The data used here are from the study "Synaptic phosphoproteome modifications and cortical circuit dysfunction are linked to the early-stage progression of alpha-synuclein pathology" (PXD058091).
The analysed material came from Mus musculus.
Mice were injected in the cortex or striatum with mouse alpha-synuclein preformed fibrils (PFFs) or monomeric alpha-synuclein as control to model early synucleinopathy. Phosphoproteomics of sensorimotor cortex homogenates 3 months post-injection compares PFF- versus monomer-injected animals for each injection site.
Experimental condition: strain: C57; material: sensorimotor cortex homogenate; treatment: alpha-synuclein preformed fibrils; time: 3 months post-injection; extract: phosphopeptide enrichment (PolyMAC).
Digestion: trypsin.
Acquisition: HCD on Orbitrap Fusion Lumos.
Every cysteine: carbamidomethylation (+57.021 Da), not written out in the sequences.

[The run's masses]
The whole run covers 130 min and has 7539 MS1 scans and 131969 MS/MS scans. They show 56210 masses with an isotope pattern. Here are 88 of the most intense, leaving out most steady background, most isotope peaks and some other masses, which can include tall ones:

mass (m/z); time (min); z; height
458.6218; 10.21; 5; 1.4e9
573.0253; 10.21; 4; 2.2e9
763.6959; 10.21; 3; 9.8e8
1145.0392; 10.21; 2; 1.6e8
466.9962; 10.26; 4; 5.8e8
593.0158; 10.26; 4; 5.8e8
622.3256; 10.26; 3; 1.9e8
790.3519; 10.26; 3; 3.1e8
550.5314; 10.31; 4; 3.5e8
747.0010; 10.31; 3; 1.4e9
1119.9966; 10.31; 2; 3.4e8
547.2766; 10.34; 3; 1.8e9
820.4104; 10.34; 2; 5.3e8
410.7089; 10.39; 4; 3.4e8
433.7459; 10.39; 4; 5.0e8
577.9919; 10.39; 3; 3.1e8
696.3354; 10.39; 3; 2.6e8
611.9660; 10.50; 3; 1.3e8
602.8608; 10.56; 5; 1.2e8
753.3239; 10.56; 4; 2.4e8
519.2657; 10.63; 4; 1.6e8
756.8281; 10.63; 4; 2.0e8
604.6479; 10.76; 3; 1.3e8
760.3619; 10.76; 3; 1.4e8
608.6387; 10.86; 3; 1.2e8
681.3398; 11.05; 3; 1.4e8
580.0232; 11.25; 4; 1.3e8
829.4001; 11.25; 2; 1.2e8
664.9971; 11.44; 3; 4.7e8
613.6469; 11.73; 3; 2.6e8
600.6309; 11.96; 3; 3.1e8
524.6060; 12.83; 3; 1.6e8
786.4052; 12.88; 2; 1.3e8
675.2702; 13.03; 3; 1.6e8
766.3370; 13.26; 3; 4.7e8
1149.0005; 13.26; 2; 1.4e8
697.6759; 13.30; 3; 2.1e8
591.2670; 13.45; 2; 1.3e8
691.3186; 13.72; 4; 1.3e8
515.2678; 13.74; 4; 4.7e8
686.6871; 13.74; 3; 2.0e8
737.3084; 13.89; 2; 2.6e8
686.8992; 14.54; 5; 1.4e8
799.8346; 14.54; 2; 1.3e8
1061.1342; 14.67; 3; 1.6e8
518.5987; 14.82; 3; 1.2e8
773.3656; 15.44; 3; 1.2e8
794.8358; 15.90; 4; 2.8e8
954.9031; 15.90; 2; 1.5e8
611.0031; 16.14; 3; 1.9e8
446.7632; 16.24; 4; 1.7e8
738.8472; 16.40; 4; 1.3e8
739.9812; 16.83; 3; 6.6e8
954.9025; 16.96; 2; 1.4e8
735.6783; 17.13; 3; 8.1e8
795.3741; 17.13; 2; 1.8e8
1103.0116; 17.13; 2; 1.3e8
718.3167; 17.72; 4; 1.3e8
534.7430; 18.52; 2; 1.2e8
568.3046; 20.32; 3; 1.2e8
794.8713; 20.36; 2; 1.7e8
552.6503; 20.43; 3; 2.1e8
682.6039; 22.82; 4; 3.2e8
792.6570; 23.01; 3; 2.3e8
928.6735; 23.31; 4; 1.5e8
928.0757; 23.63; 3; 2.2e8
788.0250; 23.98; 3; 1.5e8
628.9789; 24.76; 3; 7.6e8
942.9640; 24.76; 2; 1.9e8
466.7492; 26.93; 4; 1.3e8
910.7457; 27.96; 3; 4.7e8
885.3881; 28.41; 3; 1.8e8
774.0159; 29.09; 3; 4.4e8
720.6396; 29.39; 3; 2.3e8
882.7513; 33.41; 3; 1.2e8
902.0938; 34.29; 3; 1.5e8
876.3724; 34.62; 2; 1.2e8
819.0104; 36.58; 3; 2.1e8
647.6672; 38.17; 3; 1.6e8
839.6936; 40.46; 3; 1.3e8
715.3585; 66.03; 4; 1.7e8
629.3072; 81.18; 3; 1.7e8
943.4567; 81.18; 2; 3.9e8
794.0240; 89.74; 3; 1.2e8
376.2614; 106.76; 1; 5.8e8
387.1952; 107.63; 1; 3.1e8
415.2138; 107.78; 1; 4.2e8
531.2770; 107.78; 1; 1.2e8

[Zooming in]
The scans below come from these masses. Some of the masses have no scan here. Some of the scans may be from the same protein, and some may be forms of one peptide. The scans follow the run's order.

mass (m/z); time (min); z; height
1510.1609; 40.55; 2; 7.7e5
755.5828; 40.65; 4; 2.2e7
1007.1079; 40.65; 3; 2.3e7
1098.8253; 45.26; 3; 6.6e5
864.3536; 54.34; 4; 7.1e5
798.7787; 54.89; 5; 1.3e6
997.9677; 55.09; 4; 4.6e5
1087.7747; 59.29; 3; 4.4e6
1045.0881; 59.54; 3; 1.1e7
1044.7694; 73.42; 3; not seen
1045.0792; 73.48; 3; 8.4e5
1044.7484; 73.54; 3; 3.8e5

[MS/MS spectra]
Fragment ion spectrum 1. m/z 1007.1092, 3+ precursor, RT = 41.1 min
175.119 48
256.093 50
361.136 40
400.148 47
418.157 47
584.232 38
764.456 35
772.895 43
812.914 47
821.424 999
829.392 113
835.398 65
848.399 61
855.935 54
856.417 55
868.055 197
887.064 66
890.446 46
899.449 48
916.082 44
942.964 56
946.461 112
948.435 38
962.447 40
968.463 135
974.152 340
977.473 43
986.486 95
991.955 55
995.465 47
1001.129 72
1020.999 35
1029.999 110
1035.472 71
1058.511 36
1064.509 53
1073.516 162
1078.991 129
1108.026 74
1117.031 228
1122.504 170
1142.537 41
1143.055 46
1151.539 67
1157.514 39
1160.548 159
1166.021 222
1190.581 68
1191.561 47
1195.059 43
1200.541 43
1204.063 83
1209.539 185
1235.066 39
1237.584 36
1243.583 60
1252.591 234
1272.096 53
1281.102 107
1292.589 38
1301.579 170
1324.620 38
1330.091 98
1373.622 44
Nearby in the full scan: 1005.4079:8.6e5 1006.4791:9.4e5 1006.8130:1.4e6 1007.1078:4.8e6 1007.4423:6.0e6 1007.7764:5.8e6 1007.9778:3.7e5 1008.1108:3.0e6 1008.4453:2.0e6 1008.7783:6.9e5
Identified fragments:
175.119 → y1 +R
946.461 → y7
1190.581 → y9 +PF
772.895 → y12(2+) +PRT
821.424 → y13(2+) +P
948.435 → y15(2+) +SS(ph)
991.955 → y16(2+) +S
1035.472 → y17(2+) +S
1078.991 → y18(2+) +S
1122.504 → y19(2+) +S
1166.021 → y20(2+) +S
1209.539 → y21(2+) +S
1301.579 → y23(2+) +PS
1330.091 → y24(2+) +G
361.136 → b4
418.157 → b5 +G
812.914 → y13-NH3(2+)
855.935 → y14-H3PO4(2+)
899.449 → y15-H3PO4(2+)
942.964 → y16-H3PO4(2+)
986.486 → y17-H3PO4(2+)
1029.999 → y18-H3PO4(2+)
1073.516 → y19-H3PO4(2+)
1117.031 → y20-H3PO4(2+)
1157.514 → y20-NH3(2+)
1160.548 → y21-H3PO4(2+)
1200.541 → y21-H2O(2+)
1204.063 → y22-H3PO4(2+)
1252.591 → y23-H3PO4(2+)
1281.102 → y24-H3PO4(2+)
1324.620 → y25-H3PO4(2+)
256.093 → b3-H2O
400.148 → b5-H2O
584.232 → b7-H2O
Best hit: ASDSGPSSSSSSSSS(ph)PPRTPFPYITCHR
Confidence: confident, 98%
Source protein: Drebrin (Dbn1, Q9QXS6)

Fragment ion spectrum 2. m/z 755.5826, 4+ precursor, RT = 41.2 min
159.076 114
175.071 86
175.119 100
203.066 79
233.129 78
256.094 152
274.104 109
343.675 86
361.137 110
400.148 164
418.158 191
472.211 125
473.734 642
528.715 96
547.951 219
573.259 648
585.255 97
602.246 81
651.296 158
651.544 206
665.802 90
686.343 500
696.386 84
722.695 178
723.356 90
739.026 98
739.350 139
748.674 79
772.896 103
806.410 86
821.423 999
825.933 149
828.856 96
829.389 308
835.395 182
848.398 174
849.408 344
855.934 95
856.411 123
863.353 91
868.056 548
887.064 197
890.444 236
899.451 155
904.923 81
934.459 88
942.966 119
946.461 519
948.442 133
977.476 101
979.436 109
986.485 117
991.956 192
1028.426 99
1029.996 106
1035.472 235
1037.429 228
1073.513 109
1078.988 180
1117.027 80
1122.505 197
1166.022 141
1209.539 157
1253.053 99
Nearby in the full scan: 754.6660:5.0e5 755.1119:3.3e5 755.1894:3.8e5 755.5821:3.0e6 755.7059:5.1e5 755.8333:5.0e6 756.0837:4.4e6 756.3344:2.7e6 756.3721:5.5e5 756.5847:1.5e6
Same neutral mass as scan 1, at another charge and at about the same time. Shared peaks include that scan's y13(2+), y15(2+), y16(2+), y17(2+), y18(2+), y19(2+), y20(2+) and y21(2+).
Identified fragments:
175.119 → y1 +R
472.211 → y3 +CH
573.259 → y4 +T
686.343 → y5 +I
343.675 → y5(2+)
849.408 → y6 +Y
946.461 → y7 +P
473.734 → y7(2+)
772.896 → y12(2+)
821.423 → y13(2+) +P
547.951 → y13(3+)
904.923 → y14(2+) +S(ph)
948.442 → y15(2+) +S
991.956 → y16(2+) +S
1035.472 → y17(2+) +S
1078.988 → y18(2+) +S
1122.505 → y19(2+) +S
748.674 → y19(3+)
1166.022 → y20(2+) +S
1209.539 → y21(2+) +S
1253.053 → y22(2+) +S
868.056 → y23(3+) +P
887.064 → y24(3+) +G
159.076 → b2 +AS
274.104 → b3 +D
361.137 → b4 +S
418.158 → b5 +G
602.246 → b7 +PS
1037.429 → b21(2+)
855.934 → y14-H3PO4(2+)
899.451 → y15-H3PO4(2+)
942.966 → y16-H3PO4(2+)
986.485 → y17-H3PO4(2+)
1029.996 → y18-H3PO4(2+)
1073.513 → y19-H3PO4(2+)
1117.027 → y20-H3PO4(2+)
256.094 → b3-H2O
400.148 → b5-H2O
1028.426 → b21-H2O(2+)
175.071 → int SS
203.066 → int SD
696.386 → int PPRTPF
Best hit: ASDSGPSSSSSSSSS(ph)PPRTPFPYITCHR
Confidence: confident, 99%
Source protein: Drebrin (Dbn1, Q9QXS6)

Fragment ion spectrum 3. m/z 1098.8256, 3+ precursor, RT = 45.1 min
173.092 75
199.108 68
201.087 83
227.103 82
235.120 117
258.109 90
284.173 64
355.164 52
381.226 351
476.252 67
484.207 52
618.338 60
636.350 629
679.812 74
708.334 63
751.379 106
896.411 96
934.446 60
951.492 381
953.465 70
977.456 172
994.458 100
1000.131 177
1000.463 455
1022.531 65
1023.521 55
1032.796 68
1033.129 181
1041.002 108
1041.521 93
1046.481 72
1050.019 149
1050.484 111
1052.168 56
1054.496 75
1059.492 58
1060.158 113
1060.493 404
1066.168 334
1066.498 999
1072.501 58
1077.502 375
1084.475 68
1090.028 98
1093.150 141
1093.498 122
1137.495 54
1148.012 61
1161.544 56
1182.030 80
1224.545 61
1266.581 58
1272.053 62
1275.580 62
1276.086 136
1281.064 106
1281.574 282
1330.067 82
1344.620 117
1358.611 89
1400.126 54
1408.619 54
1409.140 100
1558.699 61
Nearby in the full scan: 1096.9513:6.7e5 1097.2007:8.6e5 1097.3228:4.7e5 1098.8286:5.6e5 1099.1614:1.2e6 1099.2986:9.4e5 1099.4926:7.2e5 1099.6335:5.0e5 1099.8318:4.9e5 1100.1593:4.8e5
Identified fragments:
284.173 → y2 +HK
381.226 → y3 +P
636.350 → y6 +PSA
751.379 → y7 +D
1077.502 → y10 +PND
1358.611 → y13 +GSH
679.812 → y13(2+)
1558.699 → y15 +AE
1275.580 → y24(2+)
199.108 → b2 +TP
1330.067 → b24(2+)
618.338 → y6-H2O
1059.492 → y10-H2O
1266.581 → y24-H2O(2+)
1137.495 → b10-H3PO4
1224.545 → b11-H3PO4
1060.493 → b20-H3PO4(2+)
1281.064 → b24-H3PO4(2+)
1408.619 → b27-H3PO4(2+)
1066.168 → precursor-H3PO4(3+)
1093.150 → precursor-NH3(3+)
258.109 → int AEG
1066.498 → precursor-H3PO4(3+) 13C
1276.086 → y24(2+) 13C
1281.574 → b24-H3PO4(2+) 13C
Best hit: TPS(ph)ELHNDNFSLSTIAEGSHPNDDPSAPHK
Confidence: tentative, 45%
Competing matches: T(ph)PSELHNDNFSLSTIAEGSHPNDDPSAPHK (doubtful, 35%); TPSELHNDNFS(ph)LSTIAEGSHPNDDPSAPHK (doubtful, 5%)
The doubt is over which residue is modified.
Source protein: Isoform 2 of Chondroitin sulfate proteoglycan 5 (Cspg5, Q71M36-2)

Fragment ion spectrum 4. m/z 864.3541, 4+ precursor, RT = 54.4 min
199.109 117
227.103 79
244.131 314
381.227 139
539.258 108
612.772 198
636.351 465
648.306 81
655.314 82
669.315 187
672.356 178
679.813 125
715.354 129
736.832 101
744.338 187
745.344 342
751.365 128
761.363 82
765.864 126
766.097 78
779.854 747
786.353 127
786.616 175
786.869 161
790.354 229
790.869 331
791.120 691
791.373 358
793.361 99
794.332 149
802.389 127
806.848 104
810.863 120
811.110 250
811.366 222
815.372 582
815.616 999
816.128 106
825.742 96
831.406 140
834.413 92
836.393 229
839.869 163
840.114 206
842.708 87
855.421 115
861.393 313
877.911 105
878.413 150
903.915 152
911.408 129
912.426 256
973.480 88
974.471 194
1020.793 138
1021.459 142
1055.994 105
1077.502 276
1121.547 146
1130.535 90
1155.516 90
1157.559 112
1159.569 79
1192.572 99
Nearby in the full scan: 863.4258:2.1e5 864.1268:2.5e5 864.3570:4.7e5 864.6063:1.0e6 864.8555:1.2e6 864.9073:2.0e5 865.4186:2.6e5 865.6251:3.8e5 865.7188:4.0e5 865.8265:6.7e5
Identified fragments:
381.227 → y3 +PHK
636.351 → y6 +PSA
1077.502 → y10
539.258 → y10(2+)
679.813 → y13(2+) +GSH
744.338 → y14(2+) +E
779.854 → y15(2+) +A
836.393 → y16(2+) +I
199.109 → b2 +TP
1155.516 → b10
877.911 → y17-H3PO4(2+)
761.363 → b7-H2O
612.772 → b11-H3PO4(2+)
669.315 → b12-H3PO4(2+)
878.413 → y17-H3PO4(2+) 13C
Best hit: TPSELHNDNFS(ph)LS(ph)T(ph)IAEGSHPNDDPSAPHK
Confidence: tentative, 45%
Competing matches: TPS(ph)ELHNDNFSLS(ph)T(ph)IAEGSHPNDDPSAPHK (doubtful, 15%); T(ph)PSELHNDNFSLS(ph)T(ph)IAEGSHPNDDPSAPHK (doubtful, 10%); TPS(ph)ELHNDNFS(ph)LST(ph)IAEGSHPNDDPSAPHK (doubtful, 5%)
The doubt is over which residue is modified.
Source protein: Isoform 2 of Chondroitin sulfate proteoglycan 5 (Cspg5, Q71M36-2), if the peptide is right

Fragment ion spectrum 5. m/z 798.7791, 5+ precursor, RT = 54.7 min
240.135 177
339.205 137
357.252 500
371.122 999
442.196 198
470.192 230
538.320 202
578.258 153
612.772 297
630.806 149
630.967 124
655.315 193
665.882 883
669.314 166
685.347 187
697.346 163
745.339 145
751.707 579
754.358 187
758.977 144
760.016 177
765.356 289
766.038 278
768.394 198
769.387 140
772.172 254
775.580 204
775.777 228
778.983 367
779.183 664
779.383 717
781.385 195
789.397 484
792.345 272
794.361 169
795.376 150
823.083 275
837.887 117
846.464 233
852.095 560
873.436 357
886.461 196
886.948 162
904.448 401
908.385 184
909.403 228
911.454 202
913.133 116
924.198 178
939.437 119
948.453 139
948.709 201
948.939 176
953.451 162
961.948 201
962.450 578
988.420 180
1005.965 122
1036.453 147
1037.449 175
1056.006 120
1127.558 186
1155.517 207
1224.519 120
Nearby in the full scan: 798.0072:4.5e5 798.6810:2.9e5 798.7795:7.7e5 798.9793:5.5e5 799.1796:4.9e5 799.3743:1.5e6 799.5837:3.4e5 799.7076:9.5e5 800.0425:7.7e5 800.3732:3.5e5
Identified fragments:
357.252 → y3 +PLK
538.320 → y9(2+)
665.882 → y12(2+) +PSA
886.461 → y16(2+)
751.707 → y21(3+)
789.397 → y22(3+) +I
823.083 → y23(3+) +T
852.095 → y24(3+) +S
779.383 → b7
1155.517 → b10 +DNF
578.258 → b10(2+)
612.772 → b11-H3PO4(2+)
669.314 → b12-H3PO4(2+)
948.453 → b18-H3PO4(2+)
778.983 → precursor-H3PO4(5+)
779.183 → precursor-H3PO4(5+) 13C
Best hit: TPSELHNDNFS(ph)LSTIAEGSHPNDDPSAPHKIQDPLK picked at isotope +1
Confidence: tentative, 45%
Competing matches: T(ph)PSELHNDNFSLSTIAEGSHPNDDPSAPHKIQDPLK picked at isotope +1 (doubtful, 20%)
The doubt is over which residue is modified.
Source protein: Isoform 2 of Chondroitin sulfate proteoglycan 5 (Cspg5, Q71M36-2), if the peptide is right

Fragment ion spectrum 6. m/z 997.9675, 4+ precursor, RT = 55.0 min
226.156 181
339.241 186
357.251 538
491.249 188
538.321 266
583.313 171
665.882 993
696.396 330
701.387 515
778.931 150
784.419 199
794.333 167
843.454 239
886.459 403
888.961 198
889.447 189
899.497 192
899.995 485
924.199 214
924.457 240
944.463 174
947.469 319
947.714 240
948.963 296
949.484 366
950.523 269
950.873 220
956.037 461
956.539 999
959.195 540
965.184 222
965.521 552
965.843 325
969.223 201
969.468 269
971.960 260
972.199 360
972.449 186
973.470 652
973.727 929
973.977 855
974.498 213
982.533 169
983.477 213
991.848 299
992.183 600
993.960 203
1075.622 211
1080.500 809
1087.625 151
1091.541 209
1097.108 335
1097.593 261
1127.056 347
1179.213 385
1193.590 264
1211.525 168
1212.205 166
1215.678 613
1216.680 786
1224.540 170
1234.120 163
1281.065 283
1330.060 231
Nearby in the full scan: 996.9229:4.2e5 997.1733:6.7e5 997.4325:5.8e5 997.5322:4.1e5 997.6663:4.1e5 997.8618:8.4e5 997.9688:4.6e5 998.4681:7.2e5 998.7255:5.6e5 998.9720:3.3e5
Identified fragments:
357.251 → y3 +PLK
1075.622 → y9
538.321 → y9(2+)
665.882 → y12(2+) +PSA
886.459 → y16(2+)
1091.541 → y20(2+)
1127.056 → y21(2+) +A
1234.120 → y23(2+) +TI
1330.060 → b24(2+)
339.241 → y3-H2O
583.313 → y5-NH3
696.396 → y6-NH3
1216.680 → y11-NH3
1224.540 → b11-H3PO4
1281.065 → b24-H3PO4(2+)
973.470 → precursor-H3PO4(4+)
973.727 → precursor-H3PO4(4+) 13C
973.977 → precursor-H3PO4(4+) 13C2
Best hit: T(ph)PSELHNDNFSLSTIAEGSHPNDDPSAPHKIQDPLK
Confidence: tentative, 45%
Competing matches: TPS(ph)ELHNDNFSLSTIAEGSHPNDDPSAPHKIQDPLK (doubtful, 10%)
The doubt is over which residue is modified.
Source protein: Isoform 2 of Chondroitin sulfate proteoglycan 5 (Cspg5, Q71M36-2), if the peptide is right

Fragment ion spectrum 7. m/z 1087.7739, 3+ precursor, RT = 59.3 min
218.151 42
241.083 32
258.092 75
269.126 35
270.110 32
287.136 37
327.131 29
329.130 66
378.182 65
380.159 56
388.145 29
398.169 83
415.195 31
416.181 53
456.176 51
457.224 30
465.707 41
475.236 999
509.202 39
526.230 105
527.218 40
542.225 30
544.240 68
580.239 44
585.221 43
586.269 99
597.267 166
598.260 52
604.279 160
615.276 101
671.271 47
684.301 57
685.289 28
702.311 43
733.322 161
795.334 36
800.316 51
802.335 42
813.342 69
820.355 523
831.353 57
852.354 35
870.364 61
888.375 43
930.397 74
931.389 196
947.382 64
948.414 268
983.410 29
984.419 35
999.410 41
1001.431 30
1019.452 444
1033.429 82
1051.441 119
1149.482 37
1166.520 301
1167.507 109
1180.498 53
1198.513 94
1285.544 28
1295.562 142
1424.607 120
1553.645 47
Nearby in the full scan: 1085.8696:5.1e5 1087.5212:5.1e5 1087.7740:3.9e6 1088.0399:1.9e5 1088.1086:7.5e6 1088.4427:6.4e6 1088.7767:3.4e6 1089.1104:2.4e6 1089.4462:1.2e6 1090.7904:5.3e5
Identified fragments:
218.151 → y2 +AK
378.182 → y3 +C
475.236 → y4 +P
604.279 → y5 +E
733.322 → y6 +E
820.355 → y7 +S
948.414 → y8 +Q
1019.452 → y9 +A
1166.520 → y10 +F
1295.562 → y11 +E
1424.607 → y12 +E
1553.645 → y13 +E
416.181 → b4
544.240 → b5 +Q
615.276 → b6 +A
702.311 → b7 +S
831.353 → b8 +E
888.375 → b9 +G
1051.441 → b10 +Y
1198.513 → b11 +F
1285.544 → b12 +S
457.224 → y4-H2O
586.269 → y5-H2O
930.397 → y8-H2O
931.389 → y8-NH3
465.707 → y8-H2O(2+)
983.410 → y17-H3PO4(2+)
270.110 → b3-H2O
398.169 → b4-H2O
526.230 → b5-H2O
527.218 → b5-NH3
597.267 → b6-H2O
684.301 → b7-H2O
685.289 → b7-NH3
813.342 → b8-H2O
870.364 → b9-H2O
1033.429 → b10-H2O
1180.498 → b11-H2O
258.092 → int PC
269.126 → int GTQ-H2O
287.136 → int GTQ
329.130 → int PCA
415.195 → int GTQQ
Best hit: EGTQQASEGYFSQS(ph)QEEEFAQSEEPCAK
Confidence: fairly confident, 85%
Competing matches: EGTQQASEGYFS(ph)QSQEEEFAQSEEPCAK (doubtful, 10%)
The doubt is over which residue is modified.
Source protein: a variant or close relative of Drebrin (Dbn1, Q9QXS6)

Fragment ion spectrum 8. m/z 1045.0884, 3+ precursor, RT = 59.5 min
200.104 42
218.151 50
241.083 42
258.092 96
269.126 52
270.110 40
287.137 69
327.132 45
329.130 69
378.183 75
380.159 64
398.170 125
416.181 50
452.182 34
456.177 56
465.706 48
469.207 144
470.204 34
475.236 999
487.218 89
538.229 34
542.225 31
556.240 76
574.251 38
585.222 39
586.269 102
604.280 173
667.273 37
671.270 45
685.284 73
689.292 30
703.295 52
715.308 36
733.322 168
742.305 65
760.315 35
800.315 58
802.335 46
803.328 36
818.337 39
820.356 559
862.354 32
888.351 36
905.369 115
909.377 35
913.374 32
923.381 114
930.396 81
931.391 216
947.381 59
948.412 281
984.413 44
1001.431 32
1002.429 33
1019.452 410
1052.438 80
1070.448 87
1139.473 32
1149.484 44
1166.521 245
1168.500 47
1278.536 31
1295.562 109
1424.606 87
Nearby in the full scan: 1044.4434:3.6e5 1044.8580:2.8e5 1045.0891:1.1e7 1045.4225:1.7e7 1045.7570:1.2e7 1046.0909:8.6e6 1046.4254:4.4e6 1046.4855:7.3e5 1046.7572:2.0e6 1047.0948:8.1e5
Identified fragments:
218.151 → y2 +AK
378.183 → y3 +C
475.236 → y4 +P
604.280 → y5 +E
733.322 → y6 +E
820.356 → y7 +S
948.412 → y8 +Q
1019.452 → y9 +A
1166.521 → y10 +F
1295.562 → y11 +E
1424.606 → y12 +E
416.181 → b4
487.218 → b5 +A
574.251 → b6 +S
703.295 → b7 +E
760.315 → b8 +G
923.381 → b9 +Y
1070.448 → b10 +F
586.269 → y5-H2O
715.308 → y6-H2O
803.328 → y7-NH3
930.396 → y8-H2O
931.391 → y8-NH3
465.706 → y8-H2O(2+)
1002.429 → y9-NH3
1278.536 → y11-NH3
270.110 → b3-H2O
398.170 → b4-H2O
469.207 → b5-H2O
556.240 → b6-H2O
685.284 → b7-H2O
742.305 → b8-H2O
905.369 → b9-H2O
1052.438 → b10-H2O
1139.473 → b11-H2O
200.104 → int QA
258.092 → int PC
269.126 → int GTQ-H2O
287.137 → int GTQ
329.130 → int PCA
Best hit: EGTQASEGYFSQS(ph)QEEEFAQSEEPCAK
Confidence: leaning, 75%
Competing matches: EGTQASEGYFS(ph)QSQEEEFAQSEEPCAK (doubtful, 20%)
The doubt is over which residue is modified.
Source protein: Drebrin (Dbn1, Q9QXS6)

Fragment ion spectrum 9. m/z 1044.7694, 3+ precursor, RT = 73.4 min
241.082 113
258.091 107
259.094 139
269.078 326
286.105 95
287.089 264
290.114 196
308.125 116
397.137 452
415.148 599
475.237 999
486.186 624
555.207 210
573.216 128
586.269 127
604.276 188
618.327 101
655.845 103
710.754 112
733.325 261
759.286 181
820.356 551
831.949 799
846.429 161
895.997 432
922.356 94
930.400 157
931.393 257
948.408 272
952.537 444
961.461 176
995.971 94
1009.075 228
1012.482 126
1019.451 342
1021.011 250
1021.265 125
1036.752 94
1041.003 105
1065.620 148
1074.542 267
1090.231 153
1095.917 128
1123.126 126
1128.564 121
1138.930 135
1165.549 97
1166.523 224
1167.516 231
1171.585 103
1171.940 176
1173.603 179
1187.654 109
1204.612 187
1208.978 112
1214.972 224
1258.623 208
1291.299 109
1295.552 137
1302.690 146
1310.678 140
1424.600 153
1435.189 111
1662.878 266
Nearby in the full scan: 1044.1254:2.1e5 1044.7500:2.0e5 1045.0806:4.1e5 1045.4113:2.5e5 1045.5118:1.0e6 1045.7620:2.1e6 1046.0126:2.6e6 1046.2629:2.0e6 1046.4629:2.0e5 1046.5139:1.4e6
Identified fragments:
475.237 → y4
604.276 → y5 +E
733.325 → y6 +E
820.356 → y7 +S
948.408 → y8 +Q
1019.451 → y9 +A
1166.523 → y10 +F
1295.552 → y11 +E
1424.600 → y12 +E
586.269 → y5-H2O
930.400 → y8-H2O
931.393 → y8-NH3
1167.516 → y10 13C
Best hit: GTQQAS(ph)EGYFSQSQEEEFAQSEEPCAK
Confidence: doubtful, 35%
Competing matches: GT(ph)QQASEGYFSQSQEEEFAQSEEPCAK (doubtful, 30%); GTQQASEGYFS(ph)QSQEEEFAQSEEPCAK (doubtful, 10%); GTQQASEGYFSQS(ph)QEEEFAQSEEPCAK (doubtful, 10%)
The doubt is over which residue is modified.
Source protein: a variant or close relative of Drebrin (Dbn1, Q9QXS6)

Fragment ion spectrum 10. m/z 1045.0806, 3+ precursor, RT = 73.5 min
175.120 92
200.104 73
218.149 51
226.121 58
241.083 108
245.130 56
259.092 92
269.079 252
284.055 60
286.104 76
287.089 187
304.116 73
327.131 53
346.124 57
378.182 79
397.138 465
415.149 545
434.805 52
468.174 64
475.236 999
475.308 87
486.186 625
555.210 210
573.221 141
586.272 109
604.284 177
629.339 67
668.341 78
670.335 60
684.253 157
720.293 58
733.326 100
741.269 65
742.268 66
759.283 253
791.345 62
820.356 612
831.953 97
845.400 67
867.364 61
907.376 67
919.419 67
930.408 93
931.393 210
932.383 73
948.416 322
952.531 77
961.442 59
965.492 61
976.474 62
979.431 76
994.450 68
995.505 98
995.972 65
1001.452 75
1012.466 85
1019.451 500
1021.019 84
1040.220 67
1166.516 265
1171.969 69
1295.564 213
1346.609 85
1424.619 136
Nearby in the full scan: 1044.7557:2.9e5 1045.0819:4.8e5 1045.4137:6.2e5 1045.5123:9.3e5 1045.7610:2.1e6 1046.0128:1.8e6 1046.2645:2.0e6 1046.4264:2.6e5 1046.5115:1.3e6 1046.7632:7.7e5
Identified fragments:
218.149 → y2 +AK
378.182 → y3 +C
475.236 → y4 +P
604.284 → y5 +E
733.326 → y6 +E
820.356 → y7 +S
948.416 → y8 +Q
1019.451 → y9 +A
1166.516 → y10 +F
1295.564 → y11 +E
1424.619 → y12 +E
586.272 → y5-H2O
930.408 → y8-H2O
931.393 → y8-NH3
1001.452 → y9-H2O
200.104 → int QA
241.083 → int EE-H2O
259.092 → int EE
346.124 → int SEE
Best hit: EGTQAS(ph)EGYFSQSQEEEFAQSEEPCAK
Confidence: tentative, 45%
Competing matches: EGT(ph)QASEGYFSQSQEEEFAQSEEPCAK (doubtful, 35%); EGTQASEGYFS(ph)QSQEEEFAQSEEPCAK (doubtful, 5%)
The doubt is over which residue is modified.
Source protein: Drebrin (Dbn1, Q9QXS6)

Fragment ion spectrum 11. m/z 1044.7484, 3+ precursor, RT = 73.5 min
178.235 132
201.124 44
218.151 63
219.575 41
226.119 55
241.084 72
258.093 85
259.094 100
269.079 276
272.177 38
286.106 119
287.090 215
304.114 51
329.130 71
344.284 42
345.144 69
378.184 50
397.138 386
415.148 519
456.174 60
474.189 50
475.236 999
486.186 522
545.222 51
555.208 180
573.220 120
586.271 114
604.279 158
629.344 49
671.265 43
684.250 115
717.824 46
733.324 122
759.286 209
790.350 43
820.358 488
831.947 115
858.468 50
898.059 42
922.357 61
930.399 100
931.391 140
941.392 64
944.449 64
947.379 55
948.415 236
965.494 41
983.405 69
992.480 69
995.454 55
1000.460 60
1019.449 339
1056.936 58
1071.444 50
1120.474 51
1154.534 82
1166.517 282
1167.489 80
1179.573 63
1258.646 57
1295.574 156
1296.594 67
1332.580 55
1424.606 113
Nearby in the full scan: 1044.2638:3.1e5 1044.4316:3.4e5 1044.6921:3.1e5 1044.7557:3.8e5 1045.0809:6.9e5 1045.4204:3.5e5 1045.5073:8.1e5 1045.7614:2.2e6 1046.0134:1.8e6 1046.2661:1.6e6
Identified fragments:
218.151 → y2 +AK
378.184 → y3 +C
475.236 → y4 +P
604.279 → y5 +E
733.324 → y6 +E
820.358 → y7 +S
948.415 → y8 +Q
1019.449 → y9 +A
1166.517 → y10 +F
1295.574 → y11 +E
1424.606 → y12 +E
201.124 → y2-NH3
586.271 → y5-H2O
930.399 → y8-H2O
931.391 → y8-NH3
983.405 → y17-H2O(2+)
1167.489 → y20-NH3(2+)
241.084 → int EE-H2O
258.093 → int PC
259.094 → int EE
329.130 → int PCA
345.144 → int SQE
474.189 → int SQEE
Best hit: GTQQAS(ph)EGYFSQSQEEEFAQSEEPCAK
Confidence: doubtful, 25%
Competing matches: GTQQASEGYFS(ph)QSQEEEFAQSEEPCAK (doubtful, 20%); GT(ph)QQASEGYFSQSQEEEFAQSEEPCAK (doubtful, 20%); GTQQASEGYFSQS(ph)QEEEFAQSEEPCAK (doubtful, 20%)
The doubt is over which residue is modified.
Source protein: a variant or close relative of Drebrin (Dbn1, Q9QXS6)

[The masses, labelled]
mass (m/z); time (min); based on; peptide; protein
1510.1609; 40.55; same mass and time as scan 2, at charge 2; ASDSGPSSSSSSSSS(ph)PPRTPFPYITCHR; Dbn1
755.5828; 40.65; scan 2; ASDSGPSSSSSSSSS(ph)PPRTPFPYITCHR; Dbn1
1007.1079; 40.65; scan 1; ASDSGPSSSSSSSSS(ph)PPRTPFPYITCHR; Dbn1
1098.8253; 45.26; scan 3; TPS(ph)ELHNDNFSLSTIAEGSHPNDDPSAPHK (site uncertain); Cspg5
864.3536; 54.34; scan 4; TPSELHNDNFS(ph)LS(ph)T(ph)IAEGSHPNDDPSAPHK (only a guess); Cspg5, if the peptide is right
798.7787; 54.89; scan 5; TPSELHNDNFS(ph)LSTIAEGSHPNDDPSAPHKIQDPLK picked at isotope +1 (only a guess); Cspg5, if the peptide is right
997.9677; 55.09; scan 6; T(ph)PSELHNDNFSLSTIAEGSHPNDDPSAPHKIQDPLK (only a guess); Cspg5, if the peptide is right
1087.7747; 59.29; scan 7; EGTQQASEGYFSQS(ph)QEEEFAQSEEPCAK (site uncertain); a variant or close relative of Dbn1
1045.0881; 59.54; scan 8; EGTQASEGYFSQS(ph)QEEEFAQSEEPCAK (site uncertain); Dbn1
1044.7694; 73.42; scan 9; GTQQAS(ph)EGYFSQSQEEEFAQSEEPCAK (site uncertain); a variant or close relative of Dbn1
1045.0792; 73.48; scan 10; EGTQAS(ph)EGYFSQSQEEEFAQSEEPCAK (site uncertain); Dbn1
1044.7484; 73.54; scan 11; GTQQAS(ph)EGYFSQSQEEEFAQSEEPCAK (site uncertain); a variant or close relative of Dbn1

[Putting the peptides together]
- Scans 1, 2, 7, 8, 9, 10 and 11: 4 peptides of Drebrin (Dbn1, Q9QXS6) or of its close relatives.